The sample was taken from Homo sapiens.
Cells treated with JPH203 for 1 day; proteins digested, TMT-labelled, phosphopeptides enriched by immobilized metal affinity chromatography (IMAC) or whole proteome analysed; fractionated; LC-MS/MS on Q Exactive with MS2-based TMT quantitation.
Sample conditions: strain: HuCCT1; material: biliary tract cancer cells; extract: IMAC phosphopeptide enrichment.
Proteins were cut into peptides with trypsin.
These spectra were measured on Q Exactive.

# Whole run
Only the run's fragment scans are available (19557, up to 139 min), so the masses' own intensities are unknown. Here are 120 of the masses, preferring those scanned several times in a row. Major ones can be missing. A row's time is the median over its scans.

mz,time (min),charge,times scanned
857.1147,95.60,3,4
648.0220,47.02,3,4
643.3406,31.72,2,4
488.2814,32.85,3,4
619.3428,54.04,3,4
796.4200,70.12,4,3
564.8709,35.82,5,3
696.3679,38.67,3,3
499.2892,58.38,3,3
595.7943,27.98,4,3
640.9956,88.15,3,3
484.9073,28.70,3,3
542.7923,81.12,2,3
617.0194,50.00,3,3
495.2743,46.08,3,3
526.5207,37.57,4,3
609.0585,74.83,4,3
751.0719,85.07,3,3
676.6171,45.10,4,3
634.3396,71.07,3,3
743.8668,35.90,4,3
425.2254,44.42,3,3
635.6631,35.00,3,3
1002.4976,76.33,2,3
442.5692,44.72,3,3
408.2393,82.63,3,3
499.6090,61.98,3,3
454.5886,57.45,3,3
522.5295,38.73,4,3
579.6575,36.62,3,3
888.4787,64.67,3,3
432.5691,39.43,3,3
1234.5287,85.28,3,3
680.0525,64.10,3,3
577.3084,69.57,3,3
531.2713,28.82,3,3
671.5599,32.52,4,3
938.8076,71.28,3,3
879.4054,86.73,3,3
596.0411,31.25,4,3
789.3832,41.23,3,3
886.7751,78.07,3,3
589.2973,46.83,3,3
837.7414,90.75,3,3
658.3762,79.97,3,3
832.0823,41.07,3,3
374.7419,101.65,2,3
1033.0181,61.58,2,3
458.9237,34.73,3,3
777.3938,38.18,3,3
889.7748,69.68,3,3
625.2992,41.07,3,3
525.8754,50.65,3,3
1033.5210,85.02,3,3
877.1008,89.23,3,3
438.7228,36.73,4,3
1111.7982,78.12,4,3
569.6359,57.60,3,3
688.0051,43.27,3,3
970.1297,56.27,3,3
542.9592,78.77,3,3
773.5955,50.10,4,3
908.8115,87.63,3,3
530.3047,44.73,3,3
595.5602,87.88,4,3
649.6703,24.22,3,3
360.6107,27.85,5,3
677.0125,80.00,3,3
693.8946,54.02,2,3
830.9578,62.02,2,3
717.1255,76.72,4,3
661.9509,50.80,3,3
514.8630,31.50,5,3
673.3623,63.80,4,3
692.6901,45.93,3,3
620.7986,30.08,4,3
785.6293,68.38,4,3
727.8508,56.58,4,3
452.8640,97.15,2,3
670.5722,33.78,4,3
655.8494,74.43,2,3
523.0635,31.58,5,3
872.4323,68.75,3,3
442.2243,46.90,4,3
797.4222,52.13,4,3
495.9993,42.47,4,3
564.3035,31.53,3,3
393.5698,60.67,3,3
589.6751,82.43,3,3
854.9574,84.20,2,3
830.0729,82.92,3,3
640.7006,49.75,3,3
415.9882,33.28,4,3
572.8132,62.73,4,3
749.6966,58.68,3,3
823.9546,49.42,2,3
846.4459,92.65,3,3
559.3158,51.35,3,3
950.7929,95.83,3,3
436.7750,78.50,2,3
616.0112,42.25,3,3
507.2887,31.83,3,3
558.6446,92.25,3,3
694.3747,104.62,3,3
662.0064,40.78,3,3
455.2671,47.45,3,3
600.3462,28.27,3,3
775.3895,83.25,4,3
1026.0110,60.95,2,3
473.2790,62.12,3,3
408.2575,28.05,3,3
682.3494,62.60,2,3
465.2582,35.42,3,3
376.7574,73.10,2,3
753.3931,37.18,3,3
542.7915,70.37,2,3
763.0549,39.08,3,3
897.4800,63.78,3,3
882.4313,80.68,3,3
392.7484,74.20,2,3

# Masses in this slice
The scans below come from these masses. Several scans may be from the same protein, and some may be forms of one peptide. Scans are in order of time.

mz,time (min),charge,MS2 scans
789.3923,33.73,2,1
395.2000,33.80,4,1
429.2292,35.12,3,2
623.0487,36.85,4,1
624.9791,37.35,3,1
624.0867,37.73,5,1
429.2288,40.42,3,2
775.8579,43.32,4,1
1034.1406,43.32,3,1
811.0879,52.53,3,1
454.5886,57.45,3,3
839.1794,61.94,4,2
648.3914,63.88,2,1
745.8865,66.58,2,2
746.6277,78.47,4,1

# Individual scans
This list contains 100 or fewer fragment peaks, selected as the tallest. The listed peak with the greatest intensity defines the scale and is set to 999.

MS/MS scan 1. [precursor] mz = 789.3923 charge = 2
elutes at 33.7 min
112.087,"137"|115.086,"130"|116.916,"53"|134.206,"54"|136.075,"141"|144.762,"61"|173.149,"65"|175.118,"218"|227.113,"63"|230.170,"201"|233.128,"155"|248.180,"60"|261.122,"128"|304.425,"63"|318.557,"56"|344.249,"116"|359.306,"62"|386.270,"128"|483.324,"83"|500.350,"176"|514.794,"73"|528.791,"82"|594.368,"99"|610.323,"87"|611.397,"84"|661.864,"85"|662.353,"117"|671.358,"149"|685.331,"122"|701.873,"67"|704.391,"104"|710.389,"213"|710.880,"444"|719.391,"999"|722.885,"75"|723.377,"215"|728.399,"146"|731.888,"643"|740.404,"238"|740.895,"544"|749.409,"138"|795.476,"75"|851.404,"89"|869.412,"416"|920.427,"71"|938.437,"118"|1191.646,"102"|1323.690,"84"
Assignments:
112.087 → imm R-NH3
136.075 → imm Y
175.118 → y1
230.170 → whole tag
386.270 → b1
611.397 → b3-H3PO4
685.331 → y5
740.404 → prec-H3PO4^2
795.476 → b5-H3PO4
851.404 → y7-H2O
869.412 → y7
938.437 → y8-H3PO4
Shortlist: {"[+229.1629]-RRS[+79.9663]PSPYYSR": "90%", "[+229.1629]-RRSPS[+79.9663]PYYSR": "10%"}
The peaks do not settle the modification site.
From: Transformer-2 protein homolog alpha (TRA2A, Q13595) (or a close relative)

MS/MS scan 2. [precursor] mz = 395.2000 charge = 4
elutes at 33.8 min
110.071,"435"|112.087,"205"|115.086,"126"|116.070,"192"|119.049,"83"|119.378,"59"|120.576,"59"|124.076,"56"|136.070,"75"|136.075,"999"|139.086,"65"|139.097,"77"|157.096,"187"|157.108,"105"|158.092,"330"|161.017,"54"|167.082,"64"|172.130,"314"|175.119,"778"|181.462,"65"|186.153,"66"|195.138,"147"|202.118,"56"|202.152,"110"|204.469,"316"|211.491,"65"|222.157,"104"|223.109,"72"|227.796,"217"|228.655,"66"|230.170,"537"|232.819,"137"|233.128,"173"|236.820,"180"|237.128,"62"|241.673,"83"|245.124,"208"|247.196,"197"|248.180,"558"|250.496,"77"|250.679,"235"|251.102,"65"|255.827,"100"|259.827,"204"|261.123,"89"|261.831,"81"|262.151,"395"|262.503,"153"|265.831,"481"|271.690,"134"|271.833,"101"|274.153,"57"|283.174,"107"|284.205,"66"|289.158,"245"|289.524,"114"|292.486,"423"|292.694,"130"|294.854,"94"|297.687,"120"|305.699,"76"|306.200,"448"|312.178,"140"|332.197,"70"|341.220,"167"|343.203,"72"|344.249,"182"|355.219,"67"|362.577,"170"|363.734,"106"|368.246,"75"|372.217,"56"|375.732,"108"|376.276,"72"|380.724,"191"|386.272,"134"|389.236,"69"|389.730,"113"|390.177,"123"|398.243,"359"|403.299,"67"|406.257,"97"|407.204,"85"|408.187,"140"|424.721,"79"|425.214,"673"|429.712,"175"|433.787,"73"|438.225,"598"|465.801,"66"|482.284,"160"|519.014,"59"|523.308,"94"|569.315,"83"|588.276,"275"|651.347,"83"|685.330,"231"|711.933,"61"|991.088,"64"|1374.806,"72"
Same neutral mass as scan 1, in a different charge state and at about the same time. The peaks in common include that scan's b1, y1 and y5.
Assignments:
112.087 → imm R-NH3
136.075 → imm Y
157.108 → y1-H2O
158.092 → y1-NH3
175.119 → y1
181.462 → b2^3
230.170 → whole tag
237.128 → b3^3
245.124 → y2-NH3
262.151 → y2
271.690 → b2^2
306.200 → b3-H3PO4^2
386.272 → b1
398.243 → b5-H3PO4^2
407.204 → y3-H2O
408.187 → y3-NH3
425.214 → y3
438.225 → b5-H2O^2
588.276 → y4
685.330 → y5
Shortlist: {"[+229.1629]-RRS[+79.9663]PSPYYSR": "80%", "[+229.1629]-RRSPS[+79.9663]PYYSR": "20%"}
The peaks do not settle the modification site.
From: Transformer-2 protein homolog alpha (TRA2A, Q13595) (or a close relative)

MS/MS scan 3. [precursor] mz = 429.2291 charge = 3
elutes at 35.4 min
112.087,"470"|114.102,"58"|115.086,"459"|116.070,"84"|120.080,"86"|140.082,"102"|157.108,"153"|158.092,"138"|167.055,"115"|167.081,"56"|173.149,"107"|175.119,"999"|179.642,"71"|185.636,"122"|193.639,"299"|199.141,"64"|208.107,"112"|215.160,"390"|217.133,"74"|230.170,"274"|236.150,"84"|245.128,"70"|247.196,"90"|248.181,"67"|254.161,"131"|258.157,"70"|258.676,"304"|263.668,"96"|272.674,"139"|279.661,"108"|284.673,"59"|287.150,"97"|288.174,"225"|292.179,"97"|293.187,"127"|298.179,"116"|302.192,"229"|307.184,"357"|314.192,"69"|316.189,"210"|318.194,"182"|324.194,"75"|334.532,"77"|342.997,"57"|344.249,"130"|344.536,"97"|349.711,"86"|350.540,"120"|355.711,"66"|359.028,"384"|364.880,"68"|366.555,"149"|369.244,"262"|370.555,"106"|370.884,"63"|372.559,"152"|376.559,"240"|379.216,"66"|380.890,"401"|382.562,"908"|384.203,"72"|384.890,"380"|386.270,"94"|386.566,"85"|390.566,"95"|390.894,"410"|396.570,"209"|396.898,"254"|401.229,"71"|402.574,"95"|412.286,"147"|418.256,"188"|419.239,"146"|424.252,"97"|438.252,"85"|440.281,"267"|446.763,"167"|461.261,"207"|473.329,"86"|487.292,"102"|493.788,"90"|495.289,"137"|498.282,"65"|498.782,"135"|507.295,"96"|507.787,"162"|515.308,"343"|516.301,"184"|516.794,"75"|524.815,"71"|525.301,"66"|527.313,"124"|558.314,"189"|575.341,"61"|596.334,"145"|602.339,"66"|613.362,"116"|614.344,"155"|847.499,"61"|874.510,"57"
Assignments:
112.087 → imm R-NH3
120.080 → imm F
157.108 → y1-H2O
158.092 → y1-NH3
175.119 → y1
193.639 → b1^2
230.170 → whole tag
263.668 → b3-H2O^2
272.674 → b3^2
279.661 → y4-NH3^2
288.174 → y4^2
307.184 → b4-H3PO4^2
314.192 → y2-NH3
355.711 → b5-H3PO4^2
386.270 → b1
396.570 → prec-H3PO4^3
401.229 → internal-PFR
440.281 → b2-NH3
461.261 → y3-NH3
507.295 → b7-H3PO4^2
527.313 → b3-NH3
558.314 → y4-NH3
575.341 → y4
613.362 → b4-H3PO4
Shortlist: {"[+229.1629]-RASS[+79.9663]PFRR": "95%"}
From: Nucleolar and coiled-body phosphoprotein 1 (NOLC1, Q14978)

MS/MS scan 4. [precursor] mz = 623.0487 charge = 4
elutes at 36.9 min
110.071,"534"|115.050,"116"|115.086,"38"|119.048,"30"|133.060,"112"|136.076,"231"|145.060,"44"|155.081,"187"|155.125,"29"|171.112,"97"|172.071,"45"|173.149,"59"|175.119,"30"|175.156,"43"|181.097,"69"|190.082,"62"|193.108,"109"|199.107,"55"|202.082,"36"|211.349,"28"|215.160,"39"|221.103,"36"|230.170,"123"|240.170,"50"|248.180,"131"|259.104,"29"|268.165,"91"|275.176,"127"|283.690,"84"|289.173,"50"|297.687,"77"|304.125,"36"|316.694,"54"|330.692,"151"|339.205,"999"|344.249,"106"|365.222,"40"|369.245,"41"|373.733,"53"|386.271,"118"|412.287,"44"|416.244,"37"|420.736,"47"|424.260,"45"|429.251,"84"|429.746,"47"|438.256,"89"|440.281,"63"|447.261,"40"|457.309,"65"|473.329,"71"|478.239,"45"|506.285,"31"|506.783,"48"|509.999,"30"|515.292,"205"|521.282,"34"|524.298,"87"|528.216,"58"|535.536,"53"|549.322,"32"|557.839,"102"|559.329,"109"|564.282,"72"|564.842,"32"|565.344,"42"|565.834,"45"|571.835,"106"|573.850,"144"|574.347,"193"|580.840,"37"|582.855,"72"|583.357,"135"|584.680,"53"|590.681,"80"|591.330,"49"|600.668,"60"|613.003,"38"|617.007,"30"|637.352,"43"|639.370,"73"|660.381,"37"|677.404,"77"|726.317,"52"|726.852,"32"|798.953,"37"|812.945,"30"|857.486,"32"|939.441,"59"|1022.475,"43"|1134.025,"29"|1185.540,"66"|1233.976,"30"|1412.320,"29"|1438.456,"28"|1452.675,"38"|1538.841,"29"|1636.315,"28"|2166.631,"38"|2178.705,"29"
Assignments:
110.071 → imm H
115.050 → y2-H2O
133.060 → y2
136.076 → imm Y
172.071 → y3-H2O
190.082 → y3
202.082 → internal-SGG
230.170 → whole tag
259.104 → internal-SGGG
268.165 → internal-PGI
289.173 → b3-NH3^2
297.687 → b3^2
304.125 → y5
339.205 → b4-H3PO4^2
386.271 → b1
438.256 → b6-H3PO4^2
440.281 → b2-NH3
457.309 → b2
478.239 → b6-H2O^2
515.292 → b8-H3PO4^2
528.216 → y7
564.282 → b8^2
571.835 → b9-H3PO4^2
677.404 → b4-H3PO4
726.317 → y9
939.441 → y11
1022.475 → y12-CH4SO
1185.540 → y13-CH4SO
Shortlist: {"[+229.1629]-RAHT[+79.9663]PTPGIYM[+15.9949]GRPTHSGGGGG": "98%"}
From: Transformer-2 protein homolog alpha (TRA2A, Q13595)

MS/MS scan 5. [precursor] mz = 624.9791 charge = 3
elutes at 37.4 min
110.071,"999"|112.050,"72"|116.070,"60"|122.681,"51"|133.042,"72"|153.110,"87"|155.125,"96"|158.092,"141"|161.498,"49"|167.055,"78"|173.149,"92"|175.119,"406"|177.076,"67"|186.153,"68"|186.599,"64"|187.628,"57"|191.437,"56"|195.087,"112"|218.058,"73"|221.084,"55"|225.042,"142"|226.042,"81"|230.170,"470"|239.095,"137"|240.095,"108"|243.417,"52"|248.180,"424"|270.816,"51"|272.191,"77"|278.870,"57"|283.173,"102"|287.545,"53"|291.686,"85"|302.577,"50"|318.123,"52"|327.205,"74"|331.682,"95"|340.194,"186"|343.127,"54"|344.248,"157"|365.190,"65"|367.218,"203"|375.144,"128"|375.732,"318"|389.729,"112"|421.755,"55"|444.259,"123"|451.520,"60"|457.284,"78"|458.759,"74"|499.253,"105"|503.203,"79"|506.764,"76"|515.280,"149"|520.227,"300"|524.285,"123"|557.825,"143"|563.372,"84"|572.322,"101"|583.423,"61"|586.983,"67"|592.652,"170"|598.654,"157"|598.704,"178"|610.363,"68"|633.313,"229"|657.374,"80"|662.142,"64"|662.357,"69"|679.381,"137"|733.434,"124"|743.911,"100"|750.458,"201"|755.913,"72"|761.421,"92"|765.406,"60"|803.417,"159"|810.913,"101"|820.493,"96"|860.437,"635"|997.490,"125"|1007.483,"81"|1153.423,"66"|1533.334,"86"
Assignments:
110.071 → imm H
133.042 → imm C(cam)
158.092 → y1-NH3
175.119 → y1
230.170 → whole tag
318.123 → y2-NH3
340.194 → b4-H3PO4^2
365.190 → y7-NH3^2
375.144 → y3-NH3
389.729 → b5-H3PO4^2
499.253 → y10^2
503.203 → y5-NH3
515.280 → b8-H3PO4^2
520.227 → y5
610.363 → b3
633.313 → y6
679.381 → b4-H3PO4
803.417 → y8
860.437 → y9
997.490 → y10
Shortlist: {"[+229.1629]-RSHS[+79.9663]VHGGLLGAGC[+57.0215]R": "95%"}
From: Leucine-rich repeat and fibronectin type-III domain-containing protein 4 (LRFN4, Q6PJG9)

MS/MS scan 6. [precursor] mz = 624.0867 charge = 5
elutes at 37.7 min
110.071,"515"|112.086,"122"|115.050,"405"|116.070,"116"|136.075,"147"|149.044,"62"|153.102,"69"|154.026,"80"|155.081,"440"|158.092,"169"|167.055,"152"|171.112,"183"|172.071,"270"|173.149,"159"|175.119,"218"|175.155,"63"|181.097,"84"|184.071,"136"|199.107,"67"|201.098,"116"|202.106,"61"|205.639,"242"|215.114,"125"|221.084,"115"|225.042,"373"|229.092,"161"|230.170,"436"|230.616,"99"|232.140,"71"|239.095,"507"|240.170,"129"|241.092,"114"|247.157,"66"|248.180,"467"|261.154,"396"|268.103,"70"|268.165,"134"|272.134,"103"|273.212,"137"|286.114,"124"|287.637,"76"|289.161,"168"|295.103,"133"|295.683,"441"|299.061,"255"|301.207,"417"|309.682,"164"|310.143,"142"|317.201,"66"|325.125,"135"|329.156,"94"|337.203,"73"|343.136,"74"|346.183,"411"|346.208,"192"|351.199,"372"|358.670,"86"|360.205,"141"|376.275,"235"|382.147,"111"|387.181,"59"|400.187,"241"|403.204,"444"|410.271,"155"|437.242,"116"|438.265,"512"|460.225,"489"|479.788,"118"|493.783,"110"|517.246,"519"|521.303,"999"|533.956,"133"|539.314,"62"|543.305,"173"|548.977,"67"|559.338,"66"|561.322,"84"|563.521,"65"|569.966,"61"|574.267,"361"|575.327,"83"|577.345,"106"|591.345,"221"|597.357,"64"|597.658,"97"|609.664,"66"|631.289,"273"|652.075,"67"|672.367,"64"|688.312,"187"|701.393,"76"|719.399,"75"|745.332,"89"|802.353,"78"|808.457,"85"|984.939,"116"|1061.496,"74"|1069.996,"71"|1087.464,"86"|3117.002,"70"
Assignments:
110.071 → imm H
112.086 → imm R-NH3
115.050 → internal-GG
136.075 → imm Y
155.081 → internal-PG
158.092 → y1-NH3
171.112 → internal-GI
172.071 → internal-GGG
175.119 → y1
181.097 → internal-PT-H2O
199.107 → internal-PT
202.106 → y5^2
215.114 → y2-NH3
229.092 → internal-GGGG
230.170 → whole tag
230.616 → y6^2
232.140 → y2
261.154 → b3-H3PO4^2
268.165 → internal-PGI
272.134 → y3-NH3
273.212 → a1
287.637 → y8^2
289.161 → y3
301.207 → b1
309.682 → b4-H3PO4^2
310.143 → b3^2
329.156 → y4-NH3
346.183 → y4
358.670 → b4^2
360.205 → b5-H3PO4^2
400.187 → b5-H2O^2
403.204 → y5
410.271 → a2
437.242 → b7-H3PO4^2
438.265 → b2
460.225 → y6
493.783 → b8-H3PO4^2
517.246 → y7
521.303 → b3-H3PO4
574.267 → y8
631.289 → y9
688.312 → y10
719.399 → b5-H3PO4
745.332 → y11
802.353 → y12
1087.464 → y17
Shortlist: {"[+229.1629]-AHT[+79.9663]PTPGIYM[+15.9949]GRPTHSGGGGGGGGGGGGGGGGR": "98%"}
From: Transformer-2 protein homolog alpha (TRA2A, Q13595)

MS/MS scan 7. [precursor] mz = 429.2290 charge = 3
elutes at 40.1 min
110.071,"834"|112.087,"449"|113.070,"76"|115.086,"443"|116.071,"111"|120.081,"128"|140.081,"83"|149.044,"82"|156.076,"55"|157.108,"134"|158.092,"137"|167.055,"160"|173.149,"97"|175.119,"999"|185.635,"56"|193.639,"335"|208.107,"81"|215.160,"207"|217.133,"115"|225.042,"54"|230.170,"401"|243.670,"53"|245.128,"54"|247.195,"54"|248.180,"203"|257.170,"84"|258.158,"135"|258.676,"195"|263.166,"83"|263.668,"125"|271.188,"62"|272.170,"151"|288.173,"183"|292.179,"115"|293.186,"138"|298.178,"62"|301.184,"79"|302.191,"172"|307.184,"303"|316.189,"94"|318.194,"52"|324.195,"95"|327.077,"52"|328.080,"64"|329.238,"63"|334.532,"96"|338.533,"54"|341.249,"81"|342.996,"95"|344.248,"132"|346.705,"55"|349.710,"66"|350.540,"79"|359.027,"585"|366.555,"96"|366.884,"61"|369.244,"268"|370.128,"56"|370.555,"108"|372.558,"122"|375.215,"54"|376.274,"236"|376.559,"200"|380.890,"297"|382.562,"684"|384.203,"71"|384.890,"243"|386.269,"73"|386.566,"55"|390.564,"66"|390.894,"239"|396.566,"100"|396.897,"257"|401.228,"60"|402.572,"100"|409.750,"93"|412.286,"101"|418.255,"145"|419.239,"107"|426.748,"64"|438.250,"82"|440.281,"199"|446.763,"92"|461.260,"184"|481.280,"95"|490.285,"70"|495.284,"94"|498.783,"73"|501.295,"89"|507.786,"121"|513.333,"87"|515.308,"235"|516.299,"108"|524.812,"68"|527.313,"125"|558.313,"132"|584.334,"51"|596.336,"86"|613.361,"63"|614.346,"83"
Same precursor as scan 3, but 5 min later. The peaks in common include scan 3's b1, b1^2, y1 and y4^2.
Assignments:
112.087 → imm R-NH3
120.081 → imm F
157.108 → y1-H2O
158.092 → y1-NH3
175.119 → y1
193.639 → b1^2
230.170 → whole tag
263.668 → b3-H2O^2
288.173 → y4^2
307.184 → b4-H3PO4^2
386.269 → b1
396.566 → prec-H3PO4^3
401.228 → internal-PFR
440.281 → b2-NH3
461.260 → y3-NH3
527.313 → b3-NH3
558.313 → y4-NH3
613.361 → b4-H3PO4
Shortlist: {"[+229.1629]-RASS[+79.9663]PFRR": "65%", "[+229.1629]-RAS[+79.9663]SPFRR": "25%"}
The peaks do not settle the modification site.
From: Nucleolar and coiled-body phosphoprotein 1 (NOLC1, Q14978)

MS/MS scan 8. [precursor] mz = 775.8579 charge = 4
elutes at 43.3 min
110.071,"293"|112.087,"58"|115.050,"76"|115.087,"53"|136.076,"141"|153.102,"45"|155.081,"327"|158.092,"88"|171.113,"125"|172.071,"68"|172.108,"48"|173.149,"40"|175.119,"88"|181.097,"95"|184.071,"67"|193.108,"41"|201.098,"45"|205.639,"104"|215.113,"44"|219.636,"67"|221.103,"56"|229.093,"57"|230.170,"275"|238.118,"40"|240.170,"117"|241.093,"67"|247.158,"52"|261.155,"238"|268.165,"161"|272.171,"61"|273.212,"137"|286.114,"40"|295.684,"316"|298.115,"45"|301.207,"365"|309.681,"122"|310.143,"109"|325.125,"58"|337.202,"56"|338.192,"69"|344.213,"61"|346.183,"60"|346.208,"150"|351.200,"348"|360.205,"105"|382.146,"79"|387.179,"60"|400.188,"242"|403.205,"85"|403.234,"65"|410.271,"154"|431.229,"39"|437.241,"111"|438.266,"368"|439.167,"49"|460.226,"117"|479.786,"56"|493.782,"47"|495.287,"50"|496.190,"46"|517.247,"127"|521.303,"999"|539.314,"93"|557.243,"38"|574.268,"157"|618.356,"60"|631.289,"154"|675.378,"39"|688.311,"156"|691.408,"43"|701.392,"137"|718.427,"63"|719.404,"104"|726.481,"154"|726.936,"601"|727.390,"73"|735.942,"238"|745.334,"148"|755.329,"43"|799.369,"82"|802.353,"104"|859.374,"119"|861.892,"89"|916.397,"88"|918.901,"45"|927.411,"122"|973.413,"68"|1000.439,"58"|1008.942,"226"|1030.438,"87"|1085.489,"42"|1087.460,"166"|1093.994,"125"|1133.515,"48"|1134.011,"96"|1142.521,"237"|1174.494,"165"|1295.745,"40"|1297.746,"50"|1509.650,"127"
Relative to scan 6, the neutral mass is about 15.99 Da lighter. Shared peaks include that scan's y6, y7, y8, y9, y10, y11, y12 and y17.
Assignments:
110.071 → imm H
112.087 → imm R-NH3
115.050 → internal-GG
136.076 → imm Y
155.081 → internal-PG
158.092 → y1-NH3
171.113 → internal-GI
172.071 → internal-GGG
175.119 → y1
215.113 → y2-NH3
219.636 → b2^2
229.093 → internal-GGGG
230.170 → whole tag
261.155 → b3-H3PO4^2
268.165 → internal-PGI
273.212 → a1
301.207 → b1
309.681 → b4-H3PO4^2
310.143 → b3^2
346.183 → y4
360.205 → b5-H3PO4^2
400.188 → b5-H2O^2
403.205 → y5
410.271 → a2
431.229 → internal-PGIY
437.241 → b7-H3PO4^2
438.266 → b2
460.226 → y6
493.782 → b8-H3PO4^2
517.247 → y7
521.303 → b3-H3PO4
557.243 → y8-NH3
574.268 → y8
618.356 → b4-H3PO4
631.289 → y9
688.311 → y10
719.404 → b5-H3PO4
745.334 → y11
755.329 → y21^2
799.369 → b5-H2O
802.353 → y12
859.374 → y13
861.892 → y23^2
916.397 → y14
918.901 → y24-NH3^2
927.411 → y24^2
973.413 → y15
1000.439 → y25-NH3^2
1008.942 → y25^2
1030.438 → y16
1085.489 → y27-NH3^2
1087.460 → y17
1093.994 → y27^2
1133.515 → y28-H2O^2
1134.011 → y28-NH3^2
1142.521 → y28^2
1174.494 → y18
1509.650 → y21
Shortlist: {"[+229.1629]-AHT[+79.9663]PTPGIYMGRPTHSGGGGGGGGGGGGGGGGR": "85%", "[+229.1629]-AHTPT[+79.9663]PGIYMGRPTHSGGGGGGGGGGGGGGGGR": "15%"}
The peaks do not settle the modification site.
From: Transformer-2 protein homolog alpha (TRA2A, Q13595)

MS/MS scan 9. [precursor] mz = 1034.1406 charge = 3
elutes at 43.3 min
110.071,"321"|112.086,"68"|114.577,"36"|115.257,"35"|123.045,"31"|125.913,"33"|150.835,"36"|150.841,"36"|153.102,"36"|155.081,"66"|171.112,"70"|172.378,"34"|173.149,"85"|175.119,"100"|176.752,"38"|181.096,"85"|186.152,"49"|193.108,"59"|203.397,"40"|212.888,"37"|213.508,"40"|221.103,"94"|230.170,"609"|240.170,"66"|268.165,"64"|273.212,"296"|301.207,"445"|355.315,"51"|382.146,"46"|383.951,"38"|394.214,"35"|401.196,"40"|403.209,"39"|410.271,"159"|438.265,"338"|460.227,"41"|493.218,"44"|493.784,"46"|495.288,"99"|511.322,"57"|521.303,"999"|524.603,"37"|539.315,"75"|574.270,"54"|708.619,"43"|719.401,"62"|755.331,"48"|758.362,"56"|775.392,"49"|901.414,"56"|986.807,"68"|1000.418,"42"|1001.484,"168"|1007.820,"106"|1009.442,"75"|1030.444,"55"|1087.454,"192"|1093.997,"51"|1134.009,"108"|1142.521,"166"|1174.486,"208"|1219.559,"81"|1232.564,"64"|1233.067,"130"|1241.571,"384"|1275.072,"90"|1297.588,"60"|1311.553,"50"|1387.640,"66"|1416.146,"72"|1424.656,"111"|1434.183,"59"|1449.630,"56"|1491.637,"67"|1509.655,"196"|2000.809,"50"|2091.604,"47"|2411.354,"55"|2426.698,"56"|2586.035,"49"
Same neutral mass as scan 8, at another charge and at about the same time. A modification may sit on another residue here, which would move the fragments between the two sites. Recurring here: that scan's y8, y16, y17, y18, y21, y21^2, y27^2 and y28^2.
Assignments:
110.071 → imm H
112.086 → imm R-NH3
155.081 → internal-PG
171.112 → internal-GI
175.119 → y1
230.170 → whole tag
268.165 → internal-PGI
273.212 → a1
301.207 → b1
403.209 → y5
410.271 → a2
438.265 → b2
460.227 → y6
493.784 → b8-H3PO4^2
511.322 → a3
521.303 → b3-H2O
539.315 → b3
574.270 → y8
719.401 → b5-H3PO4
755.331 → y21^2
1001.484 → prec-H3PO4^3
1030.444 → y16
1087.454 → y17
1093.997 → y27^2
1134.009 → y28-NH3^2
1142.521 → y28^2
1174.486 → y18
1232.564 → y30-H3PO4^2
1233.067 → y30-H3PO4^2 isotope
1311.553 → y19
1491.637 → y21-H2O
1509.655 → y21
Shortlist: {"[+229.1629]-AHTPT[+79.9663]PGIYMGRPTHSGGGGGGGGGGGGGGGGR": "85%", "other": "15%"}
From: Transformer-2 protein homolog alpha (TRA2A, Q13595)

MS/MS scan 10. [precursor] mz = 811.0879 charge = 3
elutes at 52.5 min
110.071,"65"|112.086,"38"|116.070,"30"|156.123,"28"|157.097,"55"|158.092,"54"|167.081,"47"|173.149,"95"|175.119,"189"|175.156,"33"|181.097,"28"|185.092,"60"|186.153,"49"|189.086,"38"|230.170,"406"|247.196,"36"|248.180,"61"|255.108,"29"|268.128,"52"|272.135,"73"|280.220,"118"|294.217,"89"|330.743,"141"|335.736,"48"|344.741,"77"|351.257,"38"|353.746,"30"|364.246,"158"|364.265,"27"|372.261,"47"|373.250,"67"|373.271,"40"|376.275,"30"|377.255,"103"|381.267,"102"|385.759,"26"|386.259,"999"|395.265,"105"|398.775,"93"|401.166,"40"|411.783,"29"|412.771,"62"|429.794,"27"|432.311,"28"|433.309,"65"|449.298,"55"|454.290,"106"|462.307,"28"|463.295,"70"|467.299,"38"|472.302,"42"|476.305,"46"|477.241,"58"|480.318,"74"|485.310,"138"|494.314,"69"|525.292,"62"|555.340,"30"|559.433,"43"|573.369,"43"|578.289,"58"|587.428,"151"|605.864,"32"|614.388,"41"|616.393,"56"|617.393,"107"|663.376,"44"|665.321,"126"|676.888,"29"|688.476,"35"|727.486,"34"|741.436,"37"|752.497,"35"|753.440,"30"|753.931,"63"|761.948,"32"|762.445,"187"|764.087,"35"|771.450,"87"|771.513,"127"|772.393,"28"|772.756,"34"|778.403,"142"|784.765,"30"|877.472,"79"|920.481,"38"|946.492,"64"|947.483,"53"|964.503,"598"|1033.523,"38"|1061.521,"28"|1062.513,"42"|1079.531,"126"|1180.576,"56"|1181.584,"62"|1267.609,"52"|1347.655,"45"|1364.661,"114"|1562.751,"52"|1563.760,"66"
Assignments:
112.086 → imm R-NH3
158.092 → y1-NH3
175.119 → y1
189.086 → internal-ST
230.170 → whole tag
272.135 → y2-NH3
294.217 → b1^2
335.736 → b2-H2O^2
344.741 → b2^2
386.259 → b3-H2O^2
395.265 → b3^2
477.241 → y4
485.310 → b5-H2O^2
494.314 → b5^2
559.433 → a1
578.289 → y5
587.428 → b1
665.321 → y6
688.476 → b2
771.513 → b3-H2O
778.403 → y7
877.472 → y8
946.492 → y9-H2O
947.483 → y9-NH3
964.503 → y9
1061.521 → y10-H2O
1062.513 → y10-NH3
1079.531 → y10
1180.576 → y11
1181.584 → y11 isotope
Shortlist: {"[+229.1629]-K[+229.1629]TTPTPS[+79.9663]TN[+0.9840]SVLSTSTNR": "90%"}
From: Serine/threonine-protein kinase MARK2 (MARK2, Q7KZI7)

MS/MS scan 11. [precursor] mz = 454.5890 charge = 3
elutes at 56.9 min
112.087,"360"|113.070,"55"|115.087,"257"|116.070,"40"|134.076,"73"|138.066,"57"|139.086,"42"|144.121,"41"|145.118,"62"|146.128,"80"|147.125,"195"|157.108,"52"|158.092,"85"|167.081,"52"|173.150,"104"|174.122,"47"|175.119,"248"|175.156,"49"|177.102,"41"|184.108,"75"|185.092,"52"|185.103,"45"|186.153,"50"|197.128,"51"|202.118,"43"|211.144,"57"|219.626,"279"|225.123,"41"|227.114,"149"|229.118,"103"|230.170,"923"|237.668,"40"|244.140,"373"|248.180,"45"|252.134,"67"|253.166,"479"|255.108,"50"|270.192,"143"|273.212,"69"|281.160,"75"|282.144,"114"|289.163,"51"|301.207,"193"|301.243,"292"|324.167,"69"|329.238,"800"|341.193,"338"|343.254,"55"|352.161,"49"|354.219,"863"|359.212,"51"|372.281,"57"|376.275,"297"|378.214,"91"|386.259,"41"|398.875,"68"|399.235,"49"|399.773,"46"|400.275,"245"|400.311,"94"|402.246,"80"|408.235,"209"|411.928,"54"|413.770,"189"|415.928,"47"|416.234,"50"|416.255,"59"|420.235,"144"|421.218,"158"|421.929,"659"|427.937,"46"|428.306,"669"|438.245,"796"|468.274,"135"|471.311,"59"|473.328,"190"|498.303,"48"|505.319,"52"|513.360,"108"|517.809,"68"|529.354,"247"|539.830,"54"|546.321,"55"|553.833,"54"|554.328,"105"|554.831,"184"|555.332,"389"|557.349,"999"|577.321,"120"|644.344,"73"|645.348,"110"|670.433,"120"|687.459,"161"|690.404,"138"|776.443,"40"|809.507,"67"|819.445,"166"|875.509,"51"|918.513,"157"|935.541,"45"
Assignments:
112.087 → imm R-NH3
157.108 → y1-H2O
158.092 → y1-NH3
175.119 → y1
219.626 → y4-H3PO4^2
229.118 → internal-VE
230.170 → whole tag
244.140 → y2-H3PO4
270.192 → internal-LR
301.243 → a1
329.238 → b1
341.193 → y3-H3PO4
354.219 → y6-H3PO4^2
399.235 → internal-ELR
400.311 → a2
413.770 → b5^2
421.929 → prec-H3PO4^3
428.306 → b2
438.245 → y4-H3PO4
468.274 → y8-H3PO4^2
498.303 → internal-VELR
529.354 → a3
557.349 → b3
670.433 → b4
809.507 → b5-NH3
935.541 → y8-H3PO4
Shortlist: {"[+229.1629]-VVELRPPS[+79.9663]R": "99%"}
From: PHD and RING finger domain-containing protein 1 (PHRF1, Q9P1Y6)

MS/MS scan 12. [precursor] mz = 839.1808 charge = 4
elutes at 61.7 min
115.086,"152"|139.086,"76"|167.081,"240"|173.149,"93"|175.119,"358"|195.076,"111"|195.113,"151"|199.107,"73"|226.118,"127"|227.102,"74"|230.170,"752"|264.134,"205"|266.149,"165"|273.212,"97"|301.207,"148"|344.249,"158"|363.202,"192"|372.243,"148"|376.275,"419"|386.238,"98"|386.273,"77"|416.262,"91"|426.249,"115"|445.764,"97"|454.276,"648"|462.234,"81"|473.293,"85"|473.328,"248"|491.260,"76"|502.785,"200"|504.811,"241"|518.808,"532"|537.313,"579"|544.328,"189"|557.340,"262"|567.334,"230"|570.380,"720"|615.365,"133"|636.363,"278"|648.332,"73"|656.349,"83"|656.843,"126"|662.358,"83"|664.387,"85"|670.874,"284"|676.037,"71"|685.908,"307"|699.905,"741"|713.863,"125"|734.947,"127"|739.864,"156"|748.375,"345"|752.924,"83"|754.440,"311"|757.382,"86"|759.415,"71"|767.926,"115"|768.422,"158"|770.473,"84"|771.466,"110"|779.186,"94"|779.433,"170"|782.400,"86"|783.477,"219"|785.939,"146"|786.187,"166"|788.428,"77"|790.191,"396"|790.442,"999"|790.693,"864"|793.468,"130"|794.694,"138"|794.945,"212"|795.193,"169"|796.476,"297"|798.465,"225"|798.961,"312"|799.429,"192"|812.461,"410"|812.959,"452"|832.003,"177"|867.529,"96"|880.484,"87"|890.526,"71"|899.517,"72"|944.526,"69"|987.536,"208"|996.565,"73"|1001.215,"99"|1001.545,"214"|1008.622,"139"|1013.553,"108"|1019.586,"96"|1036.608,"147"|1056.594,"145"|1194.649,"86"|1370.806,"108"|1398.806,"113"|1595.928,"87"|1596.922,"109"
Assignments:
175.119 → y1
230.170 → whole tag
266.149 → internal-PPA
273.212 → a1
301.207 → b1
344.249 → a2
363.202 → internal-PPAP
372.243 → b2
386.238 → b6^2
426.249 → b7-NH3^2
445.764 → y8-NH3^2
454.276 → y8^2
473.293 → b3
491.260 → internal-PPAPQ
518.808 → b9^2
537.313 → y10-H3PO4^2
544.328 → b4
557.340 → y5
567.334 → b10^2
615.365 → b5
636.363 → y12-H3PO4^2
664.387 → b12^2
699.905 → b13^2
754.440 → b6-NH3
771.466 → b6
793.468 → y7-NH3
812.461 → b15^2
812.959 → b15^2 isotope
890.526 → y8-NH3
1019.586 → b9-NH3
1036.608 → b9
1370.806 → a13
1398.806 → b13
Shortlist: {"[+229.1629]-AATAARPPAPPPAPQPPS[+79.9663]PTPS[+79.9663]PPRPTLAR": "85%", "[+229.1629]-AATAARPPAPPPAPQPPSPT[+79.9663]PS[+79.9663]PPRPTLAR": "10%"}
The peaks do not settle the modification site.
From: Isoform 3 of Proline-rich AKT1 substrate 1 (AKT1S1, Q96B36-3) (or a close relative)

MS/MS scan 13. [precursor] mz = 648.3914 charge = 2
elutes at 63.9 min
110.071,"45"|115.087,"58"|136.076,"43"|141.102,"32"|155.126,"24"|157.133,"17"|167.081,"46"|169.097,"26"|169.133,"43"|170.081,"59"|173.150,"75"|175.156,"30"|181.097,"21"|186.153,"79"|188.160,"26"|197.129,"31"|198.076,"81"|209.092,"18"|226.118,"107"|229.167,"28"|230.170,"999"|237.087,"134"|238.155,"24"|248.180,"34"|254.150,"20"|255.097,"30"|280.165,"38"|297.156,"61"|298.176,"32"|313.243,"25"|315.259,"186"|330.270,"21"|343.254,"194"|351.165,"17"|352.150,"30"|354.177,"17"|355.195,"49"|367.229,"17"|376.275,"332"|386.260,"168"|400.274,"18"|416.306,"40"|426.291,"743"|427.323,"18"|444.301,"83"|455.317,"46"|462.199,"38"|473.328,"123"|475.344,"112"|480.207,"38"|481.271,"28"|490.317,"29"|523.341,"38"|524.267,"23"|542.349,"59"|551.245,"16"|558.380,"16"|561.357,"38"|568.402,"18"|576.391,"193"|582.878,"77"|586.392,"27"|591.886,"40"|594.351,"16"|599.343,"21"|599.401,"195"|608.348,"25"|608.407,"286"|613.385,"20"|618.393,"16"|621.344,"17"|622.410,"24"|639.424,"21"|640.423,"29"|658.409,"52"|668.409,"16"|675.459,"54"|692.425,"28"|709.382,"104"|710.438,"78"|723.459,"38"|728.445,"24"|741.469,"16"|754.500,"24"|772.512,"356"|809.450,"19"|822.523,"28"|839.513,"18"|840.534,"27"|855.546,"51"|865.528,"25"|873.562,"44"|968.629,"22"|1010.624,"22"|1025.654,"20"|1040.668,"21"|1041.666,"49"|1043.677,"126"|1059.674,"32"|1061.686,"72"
Assignments:
230.170 → whole tag
280.165 → internal-PVT-H2O
298.176 → internal-PVT
315.259 → a1
343.254 → b1
376.275 → y1
426.291 → b2-H3PO4
475.344 → y2
523.341 → b3-H3PO4
524.267 → b2
558.380 → y3-H2O
576.391 → y3
599.401 → prec-H3PO4^2
622.410 → b4-H3PO4
675.459 → y4
723.459 → b5-H3PO4
754.500 → y5-H2O
772.512 → y5
822.523 → b6-H3PO4
855.546 → y6-H3PO4
Shortlist: {"[+229.1629]-IT[+79.9663]PVTVK[+229.1629]": "99%"}
From: Nucleolar and coiled-body phosphoprotein 1 (NOLC1, Q14978)

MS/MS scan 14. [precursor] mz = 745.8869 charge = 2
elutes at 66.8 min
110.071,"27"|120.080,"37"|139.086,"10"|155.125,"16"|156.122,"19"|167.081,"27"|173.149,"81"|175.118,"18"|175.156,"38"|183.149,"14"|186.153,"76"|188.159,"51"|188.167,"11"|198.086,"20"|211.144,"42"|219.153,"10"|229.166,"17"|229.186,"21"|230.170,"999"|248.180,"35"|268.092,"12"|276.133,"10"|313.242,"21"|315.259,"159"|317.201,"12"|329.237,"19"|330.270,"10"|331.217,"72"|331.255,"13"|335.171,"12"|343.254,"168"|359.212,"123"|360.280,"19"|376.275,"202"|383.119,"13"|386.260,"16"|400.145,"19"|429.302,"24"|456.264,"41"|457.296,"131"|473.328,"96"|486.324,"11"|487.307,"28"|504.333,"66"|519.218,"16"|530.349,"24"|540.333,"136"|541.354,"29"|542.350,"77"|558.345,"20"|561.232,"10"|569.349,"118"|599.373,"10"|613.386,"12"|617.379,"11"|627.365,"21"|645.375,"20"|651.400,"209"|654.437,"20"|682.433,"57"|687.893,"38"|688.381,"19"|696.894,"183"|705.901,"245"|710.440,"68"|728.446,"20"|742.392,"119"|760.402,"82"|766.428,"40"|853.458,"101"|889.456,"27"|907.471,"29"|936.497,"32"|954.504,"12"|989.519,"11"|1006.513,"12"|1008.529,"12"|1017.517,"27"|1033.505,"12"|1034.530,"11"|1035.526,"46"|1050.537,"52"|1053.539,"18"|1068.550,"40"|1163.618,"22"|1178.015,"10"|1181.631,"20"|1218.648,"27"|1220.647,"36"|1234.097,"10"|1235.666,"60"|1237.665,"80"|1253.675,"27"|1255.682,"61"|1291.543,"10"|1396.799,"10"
Assignments:
120.080 → imm F
230.170 → whole tag
315.259 → a1
343.254 → b1
376.275 → y1
429.302 → a2
457.296 → b2
486.324 → y2-H2O
487.307 → y2-NH3
504.333 → y2
540.333 → b3-H3PO4
627.365 → b4-H3PO4
651.400 → y3
696.894 → prec-H3PO4^2
742.392 → b5-H3PO4
766.428 → y4
853.458 → y5
889.456 → b6-H3PO4
936.497 → y6-H3PO4
1017.517 → b7-H3PO4
1050.537 → y7-H3PO4
Shortlist: {"[+229.1629]-LNT[+79.9663]SDFQK[+229.1629]": "85%", "[+229.1629]-LNTS[+79.9663]DFQK[+229.1629]": "15%"}
The peaks do not settle the modification site.
From: Isoform 3 of Proline-rich AKT1 substrate 1 (AKT1S1, Q96B36-3) (or a close relative)

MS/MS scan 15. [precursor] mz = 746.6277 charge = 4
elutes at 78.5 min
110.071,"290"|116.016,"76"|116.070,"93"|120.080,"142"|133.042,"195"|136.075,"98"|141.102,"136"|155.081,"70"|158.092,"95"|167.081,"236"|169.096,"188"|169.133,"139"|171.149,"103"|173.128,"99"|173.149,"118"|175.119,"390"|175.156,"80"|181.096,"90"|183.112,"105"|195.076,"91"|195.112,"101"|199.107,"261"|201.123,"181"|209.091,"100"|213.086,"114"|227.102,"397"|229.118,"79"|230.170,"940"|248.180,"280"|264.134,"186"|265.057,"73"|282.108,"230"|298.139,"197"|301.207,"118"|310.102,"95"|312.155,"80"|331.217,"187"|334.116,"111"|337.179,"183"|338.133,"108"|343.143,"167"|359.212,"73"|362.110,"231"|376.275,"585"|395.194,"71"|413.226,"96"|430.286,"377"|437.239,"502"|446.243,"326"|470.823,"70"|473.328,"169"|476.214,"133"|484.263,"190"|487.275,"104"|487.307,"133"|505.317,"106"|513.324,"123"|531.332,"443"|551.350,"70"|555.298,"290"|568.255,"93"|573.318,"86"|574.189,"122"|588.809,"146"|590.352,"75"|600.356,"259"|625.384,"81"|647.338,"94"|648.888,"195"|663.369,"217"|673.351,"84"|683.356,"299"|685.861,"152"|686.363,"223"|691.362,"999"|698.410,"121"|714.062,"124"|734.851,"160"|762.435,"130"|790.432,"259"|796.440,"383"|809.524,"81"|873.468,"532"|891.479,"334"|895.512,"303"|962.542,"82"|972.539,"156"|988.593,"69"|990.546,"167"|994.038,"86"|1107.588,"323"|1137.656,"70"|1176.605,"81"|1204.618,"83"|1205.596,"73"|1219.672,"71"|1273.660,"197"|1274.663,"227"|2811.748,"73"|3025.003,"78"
Assignments:
110.071 → imm H
133.042 → imm C(cam)
158.092 → y1-NH3
175.119 → y1
230.170 → whole tag
298.139 → internal-PEA
312.155 → internal-PDV
331.217 → b1
362.110 → internal-PPS[+79.9663]
395.194 → internal-PEAP
413.226 → y3
430.286 → b2
484.263 → y4
513.324 → b3-H2O
531.332 → b3
555.298 → y5
574.189 → internal-PPS[+79.9663]PD
588.809 → y11-H3PO4^2
663.369 → a4
673.351 → b4-H2O
683.356 → y6
685.861 → y13-H3PO4^2
686.363 → y13-H3PO4^2 isotope
691.362 → b4
734.851 → y13^2
762.435 → a5
790.432 → b5
796.440 → y7
873.468 → b6-H2O
891.479 → b6
895.512 → y8
972.539 → b7-H2O
990.546 → b7
1107.588 → y10
1176.605 → y11-H3PO4
1273.660 → y12-H3PO4
1274.663 → y12-H3PO4 isotope
Shortlist: {"[+229.1629]-TVTC[+57.0215]VTVVEPEAPPS[+79.9663]PDVLQAATHR": "99%"}
From: PHD and RING finger domain-containing protein 1 (PHRF1, Q9P1Y6)

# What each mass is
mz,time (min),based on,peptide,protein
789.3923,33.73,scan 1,[+229.1629]-RRS[+79.9663]PSPYYSR (site uncertain),TRA2A (or a close relative)
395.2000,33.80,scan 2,[+229.1629]-RRS[+79.9663]PSPYYSR (site uncertain),TRA2A (or a close relative)
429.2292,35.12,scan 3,[+229.1629]-RASS[+79.9663]PFRR,NOLC1
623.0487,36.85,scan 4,[+229.1629]-RAHT[+79.9663]PTPGIYM[+15.9949]GRPTHSGGGGG,TRA2A
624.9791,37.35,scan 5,[+229.1629]-RSHS[+79.9663]VHGGLLGAGC[+57.0215]R,LRFN4
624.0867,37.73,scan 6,[+229.1629]-AHT[+79.9663]PTPGIYM[+15.9949]GRPTHSGGGGGGGGGGGGGGGGR,TRA2A
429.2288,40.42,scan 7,[+229.1629]-RASS[+79.9663]PFRR (site uncertain),NOLC1
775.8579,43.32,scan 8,[+229.1629]-AHT[+79.9663]PTPGIYMGRPTHSGGGGGGGGGGGGGGGGR (site uncertain),TRA2A
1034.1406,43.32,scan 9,[+229.1629]-AHTPT[+79.9663]PGIYMGRPTHSGGGGGGGGGGGGGGGGR,TRA2A
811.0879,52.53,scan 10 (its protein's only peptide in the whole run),[+229.1629]-K[+229.1629]TTPTPS[+79.9663]TN[+0.9840]SVLSTSTNR,MARK2 (rests on one peptide)
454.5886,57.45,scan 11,[+229.1629]-VVELRPPS[+79.9663]R,PHRF1
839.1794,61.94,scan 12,[+229.1629]-AATAARPPAPPPAPQPPS[+79.9663]PTPS[+79.9663]PPRPTLAR (site uncertain),AKT1S1 (or a close relative)
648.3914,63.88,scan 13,[+229.1629]-IT[+79.9663]PVTVK[+229.1629],NOLC1
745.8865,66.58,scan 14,[+229.1629]-LNT[+79.9663]SDFQK[+229.1629] (site uncertain),AKT1S1 (or a close relative)
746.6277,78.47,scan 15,[+229.1629]-TVTC[+57.0215]VTVVEPEAPPS[+79.9663]PDVLQAATHR,PHRF1

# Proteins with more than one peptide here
- Scans 1, 2, 4, 6, 8 and 9: 3 peptides of Transformer-2 protein homolog alpha (TRA2A, Q13595). These scans cover residues 199-232 and 258-267 of its 282 residues. 1 of the peptides could also come from a close relative.
- Scans 3, 7 and 13: 2 peptides of Nucleolar and coiled-body phosphoprotein 1 (NOLC1, Q14978). These scans cover residues 187-193 and 620-627 of its 699 residues.
- Scans 11 and 15: 2 peptides of PHD and RING finger domain-containing protein 1 (PHRF1, Q9P1Y6). These scans cover residues 959-992 of its 1649 residues.
- Scans 12 and 14: 2 peptides of Isoform 3 of Proline-rich AKT1 substrate 1 (AKT1S1, Q96B36-3). These scans cover residues 91-120 and 264-271 of its 276 residues. Each could also come from a close relative.